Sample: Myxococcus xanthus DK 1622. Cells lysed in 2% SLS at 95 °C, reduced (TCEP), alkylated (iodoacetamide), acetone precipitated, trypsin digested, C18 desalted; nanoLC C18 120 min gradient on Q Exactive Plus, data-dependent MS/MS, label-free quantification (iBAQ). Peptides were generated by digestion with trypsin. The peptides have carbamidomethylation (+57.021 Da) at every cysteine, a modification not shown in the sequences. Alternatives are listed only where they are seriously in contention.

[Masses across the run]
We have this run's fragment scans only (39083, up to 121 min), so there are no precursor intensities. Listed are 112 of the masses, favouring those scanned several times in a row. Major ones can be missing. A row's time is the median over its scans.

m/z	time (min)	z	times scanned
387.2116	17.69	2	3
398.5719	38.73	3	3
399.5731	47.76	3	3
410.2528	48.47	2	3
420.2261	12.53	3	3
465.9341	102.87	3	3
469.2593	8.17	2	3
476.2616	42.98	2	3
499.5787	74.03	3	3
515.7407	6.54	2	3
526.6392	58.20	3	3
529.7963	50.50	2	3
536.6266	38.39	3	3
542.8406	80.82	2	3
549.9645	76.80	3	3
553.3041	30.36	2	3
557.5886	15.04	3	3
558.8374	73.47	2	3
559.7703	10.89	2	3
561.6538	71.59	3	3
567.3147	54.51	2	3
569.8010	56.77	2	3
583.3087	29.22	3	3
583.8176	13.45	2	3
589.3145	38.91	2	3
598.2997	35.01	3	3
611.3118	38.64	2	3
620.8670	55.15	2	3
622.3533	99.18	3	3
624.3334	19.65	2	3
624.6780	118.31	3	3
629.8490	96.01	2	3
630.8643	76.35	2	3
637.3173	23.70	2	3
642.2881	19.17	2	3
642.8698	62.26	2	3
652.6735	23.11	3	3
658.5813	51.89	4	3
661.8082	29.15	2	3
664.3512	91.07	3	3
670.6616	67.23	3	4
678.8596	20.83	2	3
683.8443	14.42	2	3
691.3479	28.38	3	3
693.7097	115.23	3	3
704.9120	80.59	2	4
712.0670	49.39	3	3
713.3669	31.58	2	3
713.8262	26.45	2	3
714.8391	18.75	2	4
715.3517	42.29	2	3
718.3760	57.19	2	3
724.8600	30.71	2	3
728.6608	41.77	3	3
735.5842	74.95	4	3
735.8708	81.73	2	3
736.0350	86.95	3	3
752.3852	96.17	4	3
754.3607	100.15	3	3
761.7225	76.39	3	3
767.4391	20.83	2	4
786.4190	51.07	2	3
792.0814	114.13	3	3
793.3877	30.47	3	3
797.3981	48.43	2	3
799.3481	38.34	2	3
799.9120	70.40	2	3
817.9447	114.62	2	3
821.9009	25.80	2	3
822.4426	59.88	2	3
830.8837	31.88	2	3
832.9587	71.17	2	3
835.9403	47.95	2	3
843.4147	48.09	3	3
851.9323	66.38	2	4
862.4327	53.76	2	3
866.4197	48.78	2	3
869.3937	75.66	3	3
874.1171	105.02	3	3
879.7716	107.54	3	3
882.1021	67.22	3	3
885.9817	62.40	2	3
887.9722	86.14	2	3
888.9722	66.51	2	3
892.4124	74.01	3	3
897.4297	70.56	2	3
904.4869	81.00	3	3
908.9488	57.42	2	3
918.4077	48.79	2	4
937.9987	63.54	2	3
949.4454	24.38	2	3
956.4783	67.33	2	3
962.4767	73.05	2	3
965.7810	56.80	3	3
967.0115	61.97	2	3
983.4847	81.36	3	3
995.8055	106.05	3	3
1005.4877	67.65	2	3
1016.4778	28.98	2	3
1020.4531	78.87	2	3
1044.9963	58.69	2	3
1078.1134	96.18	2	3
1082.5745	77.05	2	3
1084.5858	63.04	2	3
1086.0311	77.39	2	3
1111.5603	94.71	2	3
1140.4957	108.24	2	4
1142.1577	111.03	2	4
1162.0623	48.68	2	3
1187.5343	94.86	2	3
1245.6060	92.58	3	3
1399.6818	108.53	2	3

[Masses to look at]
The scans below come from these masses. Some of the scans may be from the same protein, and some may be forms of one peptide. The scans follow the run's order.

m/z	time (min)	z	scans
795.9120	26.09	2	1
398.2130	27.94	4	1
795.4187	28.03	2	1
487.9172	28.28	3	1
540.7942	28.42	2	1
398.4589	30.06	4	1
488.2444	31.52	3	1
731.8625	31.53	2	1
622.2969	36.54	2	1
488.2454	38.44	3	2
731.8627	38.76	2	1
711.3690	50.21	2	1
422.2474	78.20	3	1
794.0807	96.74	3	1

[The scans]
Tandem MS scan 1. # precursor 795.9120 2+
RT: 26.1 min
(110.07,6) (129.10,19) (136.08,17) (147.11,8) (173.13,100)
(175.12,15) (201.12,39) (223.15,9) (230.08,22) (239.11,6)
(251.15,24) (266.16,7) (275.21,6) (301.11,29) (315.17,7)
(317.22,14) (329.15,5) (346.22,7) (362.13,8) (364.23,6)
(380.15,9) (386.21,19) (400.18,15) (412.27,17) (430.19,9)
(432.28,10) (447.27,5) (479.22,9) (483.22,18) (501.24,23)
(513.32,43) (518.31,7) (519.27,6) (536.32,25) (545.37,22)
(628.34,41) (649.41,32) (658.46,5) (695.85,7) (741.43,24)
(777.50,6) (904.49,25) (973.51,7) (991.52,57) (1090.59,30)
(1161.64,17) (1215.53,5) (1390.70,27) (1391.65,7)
Candidate: TVNDAVSYIN[+0.9840]THKK [confident]
What each peak is:
- 110.07: imm H
- 129.10: y1-H2O
- 136.08: imm Y
- 147.11: y1
- 173.13: a2
- 201.12: b2
- 230.08: internal ND
- 239.11: internal TH
- 266.16: internal HK
- 275.21: y2
- 301.11: internal NDA
- 315.17: b3
- 329.15: internal VND
- 400.18: internal VNDA
- 412.27: y3
- 430.19: b4
- 479.22: internal SYIN[+0.9840]
- 483.22: b5-H2O
- 501.24: b5
- 513.32: y4
- 628.34: y5
- 695.85: y12²⁺
- 741.43: y6
- 904.49: y7
- 973.51: y8-H2O
- 991.52: y8
- 1090.59: y9
- 1161.64: y10
- 1390.70: y12

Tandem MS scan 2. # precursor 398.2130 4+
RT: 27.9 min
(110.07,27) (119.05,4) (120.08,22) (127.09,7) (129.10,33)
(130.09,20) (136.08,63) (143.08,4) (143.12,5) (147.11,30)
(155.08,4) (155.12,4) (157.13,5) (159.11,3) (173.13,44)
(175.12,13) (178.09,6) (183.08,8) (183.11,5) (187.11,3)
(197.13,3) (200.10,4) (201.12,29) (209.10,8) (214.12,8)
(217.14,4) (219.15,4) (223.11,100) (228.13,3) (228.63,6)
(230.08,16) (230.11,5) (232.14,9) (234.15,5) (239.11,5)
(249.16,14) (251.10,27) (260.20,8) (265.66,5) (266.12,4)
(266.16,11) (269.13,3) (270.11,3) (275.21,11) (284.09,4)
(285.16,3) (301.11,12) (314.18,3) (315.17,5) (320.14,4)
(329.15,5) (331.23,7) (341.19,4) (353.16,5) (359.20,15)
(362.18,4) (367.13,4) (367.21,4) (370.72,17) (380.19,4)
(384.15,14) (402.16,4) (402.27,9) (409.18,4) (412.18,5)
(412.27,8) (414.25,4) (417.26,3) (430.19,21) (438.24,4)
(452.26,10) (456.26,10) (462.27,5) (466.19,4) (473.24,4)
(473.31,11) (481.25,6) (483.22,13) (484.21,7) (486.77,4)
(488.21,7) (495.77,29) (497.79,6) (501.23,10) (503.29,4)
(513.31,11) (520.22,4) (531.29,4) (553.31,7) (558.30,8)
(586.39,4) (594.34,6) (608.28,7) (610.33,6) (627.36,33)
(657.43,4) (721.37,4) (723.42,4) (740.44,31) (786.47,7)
Compared with scan 1, this peptide measures about 0.99 Da lighter. Recurring here: that scan's b2, b3, b4, b5, y1, y2, y3 and y4. Shifted by that mass: scan 1's y5 to 627.36, y6 to 740.44.
Candidate: TVNDAVSYINTHKK [confident]
What each peak is:
- 110.07: imm H
- 129.10: y1-H2O
- 130.09: y1-NH3
- 136.08: imm Y
- 147.11: y1
- 159.11: internal VS-CO
- 173.13: a2
- 183.11: b2-H2O
- 187.11: internal VS
- 201.12: b2
- 214.12: internal VN
- 223.11: internal SY-CO
- 228.13: internal IN
- 230.08: internal ND
- 239.11: internal TH
- 251.10: internal SY
- 266.16: internal HK
- 275.21: y2
- 301.11: internal NDA
- 314.18: y5²⁺
- 315.17: b3
- 329.15: internal VND
- 353.16: internal NTH
- 367.21: internal THK
- 370.72: y6²⁺
- 412.18: b4-H2O
- 412.27: y3
- 430.19: b4
- 452.26: y7²⁺
- 473.24: a5
- 481.25: internal NTHK
- 483.22: b5-H2O
- 484.21: b5-NH3
- 486.77: y8-H2O²⁺
- 495.77: y8²⁺
- 501.23: b5
- 513.31: y4
- 610.33: y5-NH3
- 627.36: y5
- 740.44: y6

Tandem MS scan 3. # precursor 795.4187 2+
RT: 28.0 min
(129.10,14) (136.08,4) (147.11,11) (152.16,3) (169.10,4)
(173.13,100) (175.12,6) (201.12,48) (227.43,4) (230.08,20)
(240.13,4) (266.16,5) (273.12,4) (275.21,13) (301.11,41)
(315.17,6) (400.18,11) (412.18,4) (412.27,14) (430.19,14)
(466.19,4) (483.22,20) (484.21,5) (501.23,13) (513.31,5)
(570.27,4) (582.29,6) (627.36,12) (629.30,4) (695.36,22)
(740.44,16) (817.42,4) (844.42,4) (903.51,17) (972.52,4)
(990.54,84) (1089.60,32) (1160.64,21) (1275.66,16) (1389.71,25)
The same neutral mass as scan 2, at another charge and at about the same time. Recurring here: scan 2's b4, b5, y1, y2, y3, y4, y5 and y6.
Candidate: TVNDAVSYINTHKK [confident]
What each peak is:
- 129.10: y1-H2O
- 136.08: imm Y
- 147.11: y1
- 173.13: a2
- 201.12: b2
- 230.08: internal ND
- 266.16: internal HK
- 275.21: y2
- 301.11: internal NDA
- 315.17: b3
- 400.18: internal VNDA
- 412.18: b4-H2O
- 412.27: y3
- 430.19: b4
- 483.22: b5-H2O
- 484.21: b5-NH3
- 501.23: b5
- 513.31: y4
- 582.29: b6-H2O
- 627.36: y5
- 695.36: y12²⁺
- 740.44: y6
- 903.51: y7
- 972.52: y8-H2O
- 990.54: y8
- 1089.60: y9
- 1160.64: y10
- 1275.66: y11
- 1389.71: y12

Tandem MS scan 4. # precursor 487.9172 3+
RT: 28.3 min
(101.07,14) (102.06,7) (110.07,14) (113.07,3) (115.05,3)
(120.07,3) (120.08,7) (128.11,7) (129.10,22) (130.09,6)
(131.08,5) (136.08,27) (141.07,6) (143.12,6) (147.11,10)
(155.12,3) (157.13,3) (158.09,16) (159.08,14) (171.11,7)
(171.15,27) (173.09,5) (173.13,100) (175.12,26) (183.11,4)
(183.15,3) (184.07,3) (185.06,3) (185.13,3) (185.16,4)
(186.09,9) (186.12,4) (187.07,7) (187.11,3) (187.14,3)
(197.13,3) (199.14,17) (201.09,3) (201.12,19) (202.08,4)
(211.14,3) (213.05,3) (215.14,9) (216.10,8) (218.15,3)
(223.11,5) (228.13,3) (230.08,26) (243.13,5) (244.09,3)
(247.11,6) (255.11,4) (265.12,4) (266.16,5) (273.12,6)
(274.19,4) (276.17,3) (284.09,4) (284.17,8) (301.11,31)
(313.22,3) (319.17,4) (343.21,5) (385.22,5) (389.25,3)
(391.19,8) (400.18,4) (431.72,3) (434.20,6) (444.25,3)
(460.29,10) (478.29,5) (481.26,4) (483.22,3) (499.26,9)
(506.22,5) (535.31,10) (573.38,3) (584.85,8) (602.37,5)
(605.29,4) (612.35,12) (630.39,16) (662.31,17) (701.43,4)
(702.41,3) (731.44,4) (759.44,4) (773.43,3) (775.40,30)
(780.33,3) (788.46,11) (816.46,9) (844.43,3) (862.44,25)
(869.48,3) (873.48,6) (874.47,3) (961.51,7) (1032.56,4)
Against scan 3, the neutral mass is about 128.09 Da lighter. Shared peaks include that scan's b2 and y1. Moved by the same mass: scan 3's y3 to 284.17 (y2 here), y4 to 385.22 (y3 here), y5 to 499.26 (y4 here), y6 to 612.35 (y5 here), y8 to 862.44 (y7 here).
Candidate: TVNDAVSYINTHK [confident]
What each peak is:
- 110.07: imm H
- 129.10: y1-H2O
- 130.09: y1-NH3
- 136.08: imm Y
- 147.11: y1
- 173.13: a2
- 183.11: b2-H2O
- 201.12: b2
- 266.16: y2-H2O
- 284.17: y2
- 301.11: internal NDA
- 385.22: y3
- 400.18: internal VNDA
- 431.72: y7²⁺
- 481.26: y8²⁺
- 483.22: b5-H2O
- 499.26: y4
- 612.35: y5
- 844.43: y7-H2O
- 862.44: y7
- 961.51: y8

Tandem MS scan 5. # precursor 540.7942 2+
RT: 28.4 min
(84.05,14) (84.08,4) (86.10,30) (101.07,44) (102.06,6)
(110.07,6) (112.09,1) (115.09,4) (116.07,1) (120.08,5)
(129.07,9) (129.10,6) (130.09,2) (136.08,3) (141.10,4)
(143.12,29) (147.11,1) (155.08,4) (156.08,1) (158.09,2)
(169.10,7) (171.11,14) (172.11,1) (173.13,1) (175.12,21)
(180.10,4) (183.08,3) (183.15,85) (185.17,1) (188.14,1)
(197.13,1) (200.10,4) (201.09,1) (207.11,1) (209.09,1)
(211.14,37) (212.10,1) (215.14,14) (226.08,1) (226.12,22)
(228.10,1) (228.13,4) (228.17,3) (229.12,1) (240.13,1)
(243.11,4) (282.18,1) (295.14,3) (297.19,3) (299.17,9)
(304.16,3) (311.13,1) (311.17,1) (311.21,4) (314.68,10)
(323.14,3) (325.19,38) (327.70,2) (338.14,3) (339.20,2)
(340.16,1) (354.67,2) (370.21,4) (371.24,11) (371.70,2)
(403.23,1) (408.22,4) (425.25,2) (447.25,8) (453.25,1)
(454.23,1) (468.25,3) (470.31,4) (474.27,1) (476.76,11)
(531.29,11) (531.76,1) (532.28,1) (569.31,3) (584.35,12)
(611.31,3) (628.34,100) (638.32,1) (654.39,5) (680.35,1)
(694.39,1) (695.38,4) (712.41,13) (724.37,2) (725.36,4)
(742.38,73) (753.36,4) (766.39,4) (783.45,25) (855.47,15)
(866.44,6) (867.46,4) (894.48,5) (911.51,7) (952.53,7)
Candidate: GAPINPGAVER [confident]
What each peak is:
- 84.05: imm E-H2O
- 86.10: imm L/I
- 101.07: a2
- 102.06: imm E
- 112.09: imm R-NH3
- 129.07: b2
- 141.10: internal AP-CO
- 155.08: internal PG
- 158.09: y1-NH3
- 169.10: internal AP
- 175.12: y1
- 183.15: internal PI-CO
- 211.14: internal PI
- 212.10: internal NP
- 226.12: b3
- 228.13: internal IN
- 229.12: internal VE
- 282.18: internal API
- 304.16: y2
- 311.21: a4
- 314.68: y6²⁺
- 325.19: internal PIN
- 339.20: b4
- 340.16: internal NPGA
- 371.70: y7²⁺
- 403.23: y3
- 425.25: a5
- 453.25: b5
- 454.23: internal PGAVE
- 468.25: y9-NH3²⁺
- 474.27: y4
- 476.76: y9²⁺
- 531.29: y5
- 532.28: prec-NH3²⁺
- 611.31: y6-NH3
- 628.34: y6
- 724.37: y7-H2O
- 725.36: y7-NH3
- 742.38: y7
- 855.47: y8
- 952.53: y9
Likely also present: GLQAQNVRPV, charge 2, m/z 541.31; its peaks: b2 171.11, y2 215.14, b3 299.17, b4 370.21, y3 371.24, y4 470.31, y5 584.35, y6 712.41, y7 783.45, y8 911.51

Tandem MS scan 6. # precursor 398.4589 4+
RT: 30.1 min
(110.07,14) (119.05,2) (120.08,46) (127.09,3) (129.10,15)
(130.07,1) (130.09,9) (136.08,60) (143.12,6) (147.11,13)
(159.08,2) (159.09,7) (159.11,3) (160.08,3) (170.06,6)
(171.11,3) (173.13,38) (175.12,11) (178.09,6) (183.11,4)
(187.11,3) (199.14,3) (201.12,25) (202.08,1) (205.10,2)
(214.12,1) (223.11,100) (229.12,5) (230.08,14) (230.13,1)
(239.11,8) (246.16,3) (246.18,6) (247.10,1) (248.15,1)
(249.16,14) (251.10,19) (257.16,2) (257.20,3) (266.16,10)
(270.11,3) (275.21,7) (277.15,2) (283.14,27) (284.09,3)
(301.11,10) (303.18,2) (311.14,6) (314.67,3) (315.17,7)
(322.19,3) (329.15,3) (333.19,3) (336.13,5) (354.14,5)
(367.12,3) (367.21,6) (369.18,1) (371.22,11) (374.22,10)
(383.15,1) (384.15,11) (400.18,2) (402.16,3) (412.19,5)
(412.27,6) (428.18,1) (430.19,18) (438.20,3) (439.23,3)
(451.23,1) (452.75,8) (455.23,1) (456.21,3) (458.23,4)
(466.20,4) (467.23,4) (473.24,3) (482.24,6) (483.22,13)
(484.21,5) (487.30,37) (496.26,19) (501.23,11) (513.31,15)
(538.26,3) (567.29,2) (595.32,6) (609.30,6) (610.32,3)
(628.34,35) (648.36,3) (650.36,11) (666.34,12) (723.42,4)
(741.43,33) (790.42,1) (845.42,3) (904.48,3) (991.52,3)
Same neutral mass as scan 1, at another charge, but 4 min later. Shared peaks include scan 1's y1, y2, y3, y4, y5, y6, y7 and y8.
Candidate: TVNDAVSYIN[+0.9840]THKK [confident]
What each peak is:
- 110.07: imm H
- 129.10: y1-H2O
- 130.09: y1-NH3
- 136.08: imm Y
- 143.12: internal AV-CO
- 147.11: y1
- 159.11: internal VS-CO
- 171.11: internal AV
- 173.13: a2
- 183.11: b2-H2O
- 187.11: internal VS
- 201.12: b2
- 202.08: internal ND-CO
- 214.12: internal VN
- 223.11: internal SY-CO
- 229.12: internal IN[+0.9840]
- 230.08: internal ND
- 239.11: internal TH
- 248.15: y4-H2O²⁺
- 249.16: internal YI-CO
- 251.10: internal SY
- 257.16: y4²⁺
- 257.20: y2-H2O
- 266.16: internal HK
- 275.21: y2
- 277.15: internal YI
- 301.11: internal NDA
- 314.67: y5²⁺
- 315.17: b3
- 329.15: internal VND
- 336.13: internal N[+0.9840]TH-H2O
- 354.14: internal N[+0.9840]TH
- 367.21: internal THK
- 371.22: y6²⁺
- 400.18: internal VNDA
- 412.19: b4-H2O
- 412.27: y3
- 430.19: b4
- 452.75: y7²⁺
- 467.23: internal IN[+0.9840]TH
- 473.24: a5
- 482.24: b13³⁺
- 483.22: b5-H2O
- 484.21: b5-NH3
- 496.26: y8²⁺
- 501.23: b5
- 513.31: y4
- 628.34: y5
- 723.42: y6-H2O
- 741.43: y6
- 904.48: y7
- 991.52: y8

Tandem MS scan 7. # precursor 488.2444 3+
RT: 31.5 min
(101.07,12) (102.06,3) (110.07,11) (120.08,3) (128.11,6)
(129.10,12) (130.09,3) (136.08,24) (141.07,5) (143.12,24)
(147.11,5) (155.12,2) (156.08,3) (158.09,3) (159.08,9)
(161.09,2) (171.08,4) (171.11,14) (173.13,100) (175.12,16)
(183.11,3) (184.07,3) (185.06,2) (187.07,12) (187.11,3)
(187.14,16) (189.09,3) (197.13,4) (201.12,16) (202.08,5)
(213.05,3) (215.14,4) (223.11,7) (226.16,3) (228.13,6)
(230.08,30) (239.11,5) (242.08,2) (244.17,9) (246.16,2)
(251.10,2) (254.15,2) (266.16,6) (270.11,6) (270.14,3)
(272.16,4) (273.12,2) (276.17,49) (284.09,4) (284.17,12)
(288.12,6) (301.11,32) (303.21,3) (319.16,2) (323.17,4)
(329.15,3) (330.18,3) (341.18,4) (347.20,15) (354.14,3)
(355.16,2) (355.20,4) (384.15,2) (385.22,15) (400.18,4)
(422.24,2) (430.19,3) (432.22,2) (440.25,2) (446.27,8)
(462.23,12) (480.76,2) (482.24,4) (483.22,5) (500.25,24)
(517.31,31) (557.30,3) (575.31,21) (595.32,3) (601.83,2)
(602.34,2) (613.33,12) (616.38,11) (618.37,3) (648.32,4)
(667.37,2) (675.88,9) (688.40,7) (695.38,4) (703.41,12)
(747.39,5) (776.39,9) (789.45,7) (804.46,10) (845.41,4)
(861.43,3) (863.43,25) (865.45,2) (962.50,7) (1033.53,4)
Against scan 4, the neutral mass is about 0.98 Da heavier. The peaks in common include scan 4's b2, y1, y2 and y3. Shifted by that mass, divided by the ion's charge: scan 4's y4 to 500.25, y5 to 613.33, y7 to 863.43, y7²⁺ to 432.22, y8 to 962.50.
Candidate: TVNDAVSYIN[+0.9840]THK [confident]
What each peak is:
- 110.07: imm H
- 129.10: y1-H2O
- 130.09: y1-NH3
- 136.08: imm Y
- 147.11: y1
- 173.13: a2
- 183.11: b2-H2O
- 201.12: b2
- 266.16: y2-H2O
- 284.17: y2
- 301.11: internal NDA
- 329.15: internal VND
- 354.14: internal N[+0.9840]TH
- 385.22: y3
- 400.18: internal VNDA
- 430.19: b4
- 432.22: y7²⁺
- 482.24: prec-H2O³⁺
- 483.22: b5-H2O
- 500.25: y4
- 595.32: y5-H2O
- 613.33: y5
- 776.39: y6
- 863.43: y7
- 962.50: y8
- 1033.53: y9

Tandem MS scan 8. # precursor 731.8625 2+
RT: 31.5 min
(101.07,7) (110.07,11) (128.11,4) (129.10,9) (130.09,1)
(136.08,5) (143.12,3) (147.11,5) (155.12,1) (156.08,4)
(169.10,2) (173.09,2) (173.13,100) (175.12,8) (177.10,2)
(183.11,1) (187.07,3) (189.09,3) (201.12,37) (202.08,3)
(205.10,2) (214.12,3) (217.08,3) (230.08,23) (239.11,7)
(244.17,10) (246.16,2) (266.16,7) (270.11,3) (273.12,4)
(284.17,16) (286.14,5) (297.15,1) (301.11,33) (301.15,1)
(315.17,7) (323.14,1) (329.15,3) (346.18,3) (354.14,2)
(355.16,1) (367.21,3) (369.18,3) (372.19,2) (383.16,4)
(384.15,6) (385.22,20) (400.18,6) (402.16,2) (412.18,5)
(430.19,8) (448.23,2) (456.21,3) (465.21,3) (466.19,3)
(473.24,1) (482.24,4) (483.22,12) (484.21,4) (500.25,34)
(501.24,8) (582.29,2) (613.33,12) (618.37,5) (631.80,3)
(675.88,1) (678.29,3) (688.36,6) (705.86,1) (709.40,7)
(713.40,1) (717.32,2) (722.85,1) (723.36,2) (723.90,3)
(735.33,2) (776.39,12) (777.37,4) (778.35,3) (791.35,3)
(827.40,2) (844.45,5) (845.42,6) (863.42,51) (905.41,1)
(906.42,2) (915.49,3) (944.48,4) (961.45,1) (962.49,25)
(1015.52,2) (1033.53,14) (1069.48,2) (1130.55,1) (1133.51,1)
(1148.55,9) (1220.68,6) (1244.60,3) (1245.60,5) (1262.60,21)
The same neutral mass as scan 7, in a different charge state and at about the same time. The peaks in common include scan 7's y2, y3, y4, y5, y6, y7, y8 and y9.
Candidate: TVNDAVSYIN[+0.9840]THK [confident]
What each peak is:
- 110.07: imm H
- 129.10: y1-H2O
- 130.09: y1-NH3
- 136.08: imm Y
- 147.11: y1
- 173.13: a2
- 183.11: b2-H2O
- 187.07: internal DA
- 189.09: internal N[+0.9840]T-CO
- 201.12: b2
- 202.08: internal ND-CO
- 214.12: internal VN
- 217.08: internal N[+0.9840]T
- 230.08: internal ND
- 239.11: internal TH
- 266.16: y2-H2O
- 284.17: y2
- 286.14: internal DAV
- 297.15: b3-H2O
- 301.11: internal NDA
- 315.17: b3
- 329.15: internal VND
- 354.14: internal N[+0.9840]TH
- 367.21: y3-H2O
- 385.22: y3
- 400.18: internal VNDA
- 412.18: b4-H2O
- 430.19: b4
- 473.24: y8-NH3²⁺
- 482.24: y4-H2O
- 483.22: b5-H2O
- 500.25: y4
- 582.29: b6-H2O
- 613.33: y5
- 631.80: y11²⁺
- 722.85: prec-H2O²⁺
- 723.36: prec-H2O²⁺ isotope
- 776.39: y6
- 863.42: y7
- 944.48: y8-H2O
- 962.49: y8
- 1015.52: y9-H2O
- 1033.53: y9
- 1130.55: y10-H2O
- 1148.55: y10
- 1244.60: y11-H2O
- 1262.60: y11

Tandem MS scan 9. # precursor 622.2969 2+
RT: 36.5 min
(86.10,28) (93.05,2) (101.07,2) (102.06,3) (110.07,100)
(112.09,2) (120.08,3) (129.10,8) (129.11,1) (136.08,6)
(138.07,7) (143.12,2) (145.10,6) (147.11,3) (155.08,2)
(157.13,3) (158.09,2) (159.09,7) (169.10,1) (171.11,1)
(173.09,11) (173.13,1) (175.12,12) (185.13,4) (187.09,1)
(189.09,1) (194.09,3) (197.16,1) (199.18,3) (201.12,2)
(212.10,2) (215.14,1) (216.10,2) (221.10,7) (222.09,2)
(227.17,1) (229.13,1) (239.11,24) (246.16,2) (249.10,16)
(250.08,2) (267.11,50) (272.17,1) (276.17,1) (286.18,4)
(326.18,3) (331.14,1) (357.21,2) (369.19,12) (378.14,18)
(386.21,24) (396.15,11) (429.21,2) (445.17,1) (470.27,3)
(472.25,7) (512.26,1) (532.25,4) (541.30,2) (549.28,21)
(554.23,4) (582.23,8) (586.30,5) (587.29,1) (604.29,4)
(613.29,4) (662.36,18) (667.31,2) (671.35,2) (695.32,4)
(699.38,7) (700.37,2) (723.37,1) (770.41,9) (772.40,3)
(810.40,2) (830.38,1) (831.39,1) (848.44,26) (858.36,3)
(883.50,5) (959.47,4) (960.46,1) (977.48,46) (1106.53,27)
Candidate: HEEWIYPGGR [confident]
What each peak is:
- 86.10: imm L/I
- 102.06: imm E
- 110.07: imm H
- 112.09: imm R-NH3
- 129.11: imm R
- 136.08: imm Y
- 155.08: internal PG
- 158.09: y1-NH3
- 159.09: imm W
- 175.12: y1
- 212.10: internal PGG
- 239.11: a2
- 249.10: b2-H2O
- 267.11: b2
- 369.19: y4-NH3
- 378.14: b3-H2O
- 386.21: y4
- 396.15: b3
- 429.21: internal EWI
- 445.17: internal EEW
- 532.25: y5-NH3
- 549.28: y5
- 554.23: a4
- 582.23: b4
- 613.29: prec-H2O²⁺
- 662.36: y6
- 695.32: b5
- 848.44: y7
- 959.47: y8-H2O
- 960.46: y8-NH3
- 977.48: y8
- 1106.53: y9

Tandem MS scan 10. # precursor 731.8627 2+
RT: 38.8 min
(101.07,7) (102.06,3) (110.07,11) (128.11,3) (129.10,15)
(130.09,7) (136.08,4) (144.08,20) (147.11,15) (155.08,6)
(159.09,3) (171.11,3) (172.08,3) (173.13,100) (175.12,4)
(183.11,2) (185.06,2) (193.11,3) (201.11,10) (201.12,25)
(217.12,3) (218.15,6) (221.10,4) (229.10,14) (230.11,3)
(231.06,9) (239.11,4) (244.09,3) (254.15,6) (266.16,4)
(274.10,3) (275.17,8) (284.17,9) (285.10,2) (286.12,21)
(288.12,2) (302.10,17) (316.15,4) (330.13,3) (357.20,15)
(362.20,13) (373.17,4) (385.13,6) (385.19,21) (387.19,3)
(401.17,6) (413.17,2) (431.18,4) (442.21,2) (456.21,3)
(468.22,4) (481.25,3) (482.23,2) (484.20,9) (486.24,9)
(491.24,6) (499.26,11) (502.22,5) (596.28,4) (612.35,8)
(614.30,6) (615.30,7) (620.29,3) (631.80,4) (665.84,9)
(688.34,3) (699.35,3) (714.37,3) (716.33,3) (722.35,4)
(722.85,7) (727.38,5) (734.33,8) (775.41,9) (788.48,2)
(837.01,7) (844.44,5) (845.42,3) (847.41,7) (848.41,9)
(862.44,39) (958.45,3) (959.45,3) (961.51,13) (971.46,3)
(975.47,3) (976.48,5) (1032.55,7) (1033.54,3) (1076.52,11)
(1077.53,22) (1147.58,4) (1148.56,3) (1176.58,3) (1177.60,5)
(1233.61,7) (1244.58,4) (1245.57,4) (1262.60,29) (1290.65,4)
The same precursor as scan 8, but 7 min later. A modification may sit on another residue here, which would move the fragments between the two sites. Shared peaks include scan 8's b2, y1, y2, y11 and y11²⁺.
Candidate: TVN[+0.9840]DAVSYINTHK [confident]
What each peak is:
- 110.07: imm H
- 129.10: y1-H2O
- 130.09: y1-NH3
- 136.08: imm Y
- 147.11: y1
- 171.11: internal AV
- 173.13: a2
- 183.11: b2-H2O
- 201.12: b2
- 221.10: internal TH-H2O
- 231.06: internal N[+0.9840]D
- 239.11: internal TH
- 266.16: y2-H2O
- 284.17: y2
- 302.10: internal N[+0.9840]DA
- 316.15: b3
- 330.13: internal VN[+0.9840]D
- 373.17: internal DAVS
- 401.17: internal VN[+0.9840]DA
- 413.17: b4-H2O
- 431.18: b4
- 481.25: y4-H2O
- 482.23: y4-NH3
- 484.20: b5-H2O
- 499.26: y4
- 502.22: b5
- 612.35: y5
- 631.80: y11²⁺
- 775.41: y6
- 844.44: y7-H2O
- 845.42: y7-NH3
- 862.44: y7
- 961.51: y8
- 1032.55: y9
- 1147.58: y10
- 1244.58: y11-H2O
- 1245.57: y11-NH3
- 1262.60: y11

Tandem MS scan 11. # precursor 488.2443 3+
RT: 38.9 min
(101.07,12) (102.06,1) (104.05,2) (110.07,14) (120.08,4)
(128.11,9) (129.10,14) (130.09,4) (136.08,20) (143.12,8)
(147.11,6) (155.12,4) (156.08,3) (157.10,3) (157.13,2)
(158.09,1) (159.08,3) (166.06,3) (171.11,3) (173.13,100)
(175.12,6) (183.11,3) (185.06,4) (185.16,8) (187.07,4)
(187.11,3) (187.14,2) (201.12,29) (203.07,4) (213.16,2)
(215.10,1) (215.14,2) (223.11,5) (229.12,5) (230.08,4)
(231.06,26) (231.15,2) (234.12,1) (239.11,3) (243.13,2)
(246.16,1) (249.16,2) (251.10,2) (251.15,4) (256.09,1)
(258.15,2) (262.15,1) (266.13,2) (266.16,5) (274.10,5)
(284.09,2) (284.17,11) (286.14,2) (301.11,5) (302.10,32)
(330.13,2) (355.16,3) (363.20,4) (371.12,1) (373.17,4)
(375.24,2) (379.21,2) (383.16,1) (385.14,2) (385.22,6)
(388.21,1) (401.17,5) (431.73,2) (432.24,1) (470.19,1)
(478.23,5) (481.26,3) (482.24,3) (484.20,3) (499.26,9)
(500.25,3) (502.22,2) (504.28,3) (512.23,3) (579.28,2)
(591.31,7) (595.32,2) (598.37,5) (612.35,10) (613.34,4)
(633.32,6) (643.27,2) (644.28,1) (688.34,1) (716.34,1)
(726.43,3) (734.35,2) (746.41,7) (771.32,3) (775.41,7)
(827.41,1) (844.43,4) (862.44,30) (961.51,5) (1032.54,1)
The same neutral mass as scan 10, in a different charge state and at about the same time. The peaks in common include scan 10's y1, y2, y4, y5, y6, y7, y8 and y9.
Candidate: TVN[+0.9840]DAVSYINTHK [probable]
What each peak is:
- 110.07: imm H
- 129.10: y1-H2O
- 130.09: y1-NH3
- 136.08: imm Y
- 143.12: internal AV-CO
- 147.11: y1
- 159.08: internal DA-CO
- 171.11: internal AV
- 173.13: a2
- 183.11: b2-H2O
- 187.07: internal DA
- 187.11: internal VS
- 201.12: b2
- 203.07: internal N[+0.9840]D-CO
- 215.10: internal VN[+0.9840]
- 223.11: internal SY-CO
- 231.06: internal N[+0.9840]D
- 239.11: internal TH
- 251.10: internal SY
- 258.15: internal AVS
- 266.16: y2-H2O
- 284.17: y2
- 286.14: internal DAV
- 302.10: internal N[+0.9840]DA
- 330.13: internal VN[+0.9840]D
- 373.17: internal DAVS
- 385.22: y3
- 388.21: y6²⁺
- 401.17: internal VN[+0.9840]DA
- 431.73: y7²⁺
- 478.23: internal SYIN
- 481.26: y8²⁺
- 482.24: prec-H2O³⁺
- 499.26: y4
- 502.22: b5
- 595.32: y5-NH3
- 612.35: y5
- 775.41: y6
- 844.43: y7-H2O
- 862.44: y7
- 961.51: y8
- 1032.54: y9

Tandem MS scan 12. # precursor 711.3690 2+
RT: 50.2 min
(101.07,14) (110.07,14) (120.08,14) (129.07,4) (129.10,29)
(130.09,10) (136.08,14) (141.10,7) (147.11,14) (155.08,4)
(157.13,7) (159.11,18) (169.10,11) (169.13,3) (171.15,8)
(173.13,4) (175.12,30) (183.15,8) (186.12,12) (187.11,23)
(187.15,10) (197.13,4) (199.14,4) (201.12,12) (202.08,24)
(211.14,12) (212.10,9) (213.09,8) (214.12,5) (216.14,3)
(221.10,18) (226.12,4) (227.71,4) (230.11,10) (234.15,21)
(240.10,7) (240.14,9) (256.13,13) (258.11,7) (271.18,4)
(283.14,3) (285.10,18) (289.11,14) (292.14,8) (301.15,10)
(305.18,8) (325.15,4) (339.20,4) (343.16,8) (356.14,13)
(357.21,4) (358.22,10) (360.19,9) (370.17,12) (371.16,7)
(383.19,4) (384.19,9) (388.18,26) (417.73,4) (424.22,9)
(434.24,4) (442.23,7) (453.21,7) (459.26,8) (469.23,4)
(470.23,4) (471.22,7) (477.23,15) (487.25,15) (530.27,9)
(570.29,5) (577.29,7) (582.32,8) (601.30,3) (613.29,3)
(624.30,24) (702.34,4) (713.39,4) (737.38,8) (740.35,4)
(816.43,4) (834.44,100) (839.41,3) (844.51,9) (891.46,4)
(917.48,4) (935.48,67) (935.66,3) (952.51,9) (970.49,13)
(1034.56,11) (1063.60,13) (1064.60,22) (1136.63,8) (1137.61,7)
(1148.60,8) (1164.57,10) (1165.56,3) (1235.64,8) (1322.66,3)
Candidate: VSSNVTPLFGDASK [confident]
What each peak is:
- 120.08: imm F
- 129.10: y1-H2O
- 130.09: y1-NH3
- 147.11: y1
- 159.11: a2
- 169.10: b2-H2O
- 173.13: internal VT-CO
- 183.15: internal PL-CO
- 186.12: internal NV-CO
- 187.11: b2
- 201.12: internal VT
- 202.08: internal SN
- 211.14: internal PL
- 214.12: internal NV
- 216.14: y2-H2O
- 234.15: y2
- 256.13: b3-H2O
- 283.14: internal SNV-H2O
- 289.11: internal SSN
- 301.15: internal SNV
- 305.18: y3
- 360.19: y7-H2O²⁺
- 370.17: b4-H2O
- 371.16: b4-NH3
- 388.18: b4
- 459.26: a5
- 470.23: b5-NH3
- 477.23: y5
- 487.25: b5
- 570.29: b6-H2O
- 601.30: internal PLFGDA
- 624.30: y6
- 737.38: y7
- 816.43: y8-H2O
- 834.44: y8
- 917.48: y9-H2O
- 935.48: y9
- 1034.56: y10
- 1148.60: y11
- 1235.64: y12
- 1322.66: y13

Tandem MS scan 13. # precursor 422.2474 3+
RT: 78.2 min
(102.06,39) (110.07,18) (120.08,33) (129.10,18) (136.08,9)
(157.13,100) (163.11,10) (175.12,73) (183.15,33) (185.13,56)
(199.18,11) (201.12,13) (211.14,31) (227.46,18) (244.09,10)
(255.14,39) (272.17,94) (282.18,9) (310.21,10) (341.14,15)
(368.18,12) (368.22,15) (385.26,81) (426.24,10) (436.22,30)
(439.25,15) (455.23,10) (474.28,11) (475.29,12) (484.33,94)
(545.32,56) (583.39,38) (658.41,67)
Candidate: ENPLVEVVLPR [confident]
What each peak is:
- 102.06: a1
- 175.12: y1
- 183.15: internal PL-CO
- 211.14: internal PL
- 244.09: b2
- 255.14: y2-NH3
- 272.17: y2
- 310.21: internal PLV
- 341.14: b3
- 385.26: y3
- 436.22: b4-H2O
- 439.25: internal PLVE
- 484.33: y4
- 583.39: y5

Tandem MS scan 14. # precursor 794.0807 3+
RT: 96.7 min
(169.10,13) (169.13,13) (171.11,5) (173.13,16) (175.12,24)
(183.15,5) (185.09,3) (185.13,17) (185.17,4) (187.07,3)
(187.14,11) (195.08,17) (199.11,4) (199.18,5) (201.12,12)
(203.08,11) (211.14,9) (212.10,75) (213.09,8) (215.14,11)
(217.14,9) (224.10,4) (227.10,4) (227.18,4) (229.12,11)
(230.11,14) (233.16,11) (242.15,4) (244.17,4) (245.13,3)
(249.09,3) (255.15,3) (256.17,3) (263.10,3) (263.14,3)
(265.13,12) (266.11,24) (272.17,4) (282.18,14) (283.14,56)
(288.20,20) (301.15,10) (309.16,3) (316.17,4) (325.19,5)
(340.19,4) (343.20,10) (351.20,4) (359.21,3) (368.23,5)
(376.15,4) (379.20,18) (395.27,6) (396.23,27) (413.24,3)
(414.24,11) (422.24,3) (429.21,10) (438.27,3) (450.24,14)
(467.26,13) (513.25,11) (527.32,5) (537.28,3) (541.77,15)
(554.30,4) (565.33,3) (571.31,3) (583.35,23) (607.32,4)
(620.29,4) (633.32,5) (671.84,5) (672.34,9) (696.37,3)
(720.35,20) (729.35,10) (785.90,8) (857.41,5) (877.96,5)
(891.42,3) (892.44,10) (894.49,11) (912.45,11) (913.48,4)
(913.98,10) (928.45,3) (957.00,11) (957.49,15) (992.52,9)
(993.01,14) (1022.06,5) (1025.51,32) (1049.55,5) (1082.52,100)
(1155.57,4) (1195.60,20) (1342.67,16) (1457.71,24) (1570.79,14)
Candidate: unassigned

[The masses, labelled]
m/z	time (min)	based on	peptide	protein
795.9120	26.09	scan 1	TVNDAVSYIN[+0.9840]THKK	acpP
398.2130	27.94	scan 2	TVNDAVSYINTHKK	acpP
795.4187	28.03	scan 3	TVNDAVSYINTHKK	acpP
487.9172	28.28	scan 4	TVNDAVSYINTHK	acpP
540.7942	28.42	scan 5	GAPINPGAVER	Lipoprotein (Q1D638)
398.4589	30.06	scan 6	TVNDAVSYIN[+0.9840]THKK	acpP
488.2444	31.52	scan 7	TVNDAVSYIN[+0.9840]THK	acpP
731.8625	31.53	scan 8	TVNDAVSYIN[+0.9840]THK	acpP
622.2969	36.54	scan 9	HEEWIYPGGR	Lipoprotein (Q1D638)
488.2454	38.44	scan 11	TVN[+0.9840]DAVSYINTHK	acpP
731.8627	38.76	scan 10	TVN[+0.9840]DAVSYINTHK	acpP
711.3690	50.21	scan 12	VSSNVTPLFGDASK	Lipoprotein (Q1D638)
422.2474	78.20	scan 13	ENPLVEVVLPR	Lipoprotein (Q1CX74)
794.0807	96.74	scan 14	no label	-

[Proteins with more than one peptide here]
- Scans 1, 2, 3, 4, 6, 7, 8, 10 and 11: 2 peptides of Acyl carrier protein (acpP, Q1D342). These scans cover residues 67-80 of its 80 residues.
- Scans 5, 9 and 12: 3 peptides of Lipoprotein (MXAN_3698, Q1D638). These scans cover residues 50-63, 82-92 and 217-226 of its 248 residues.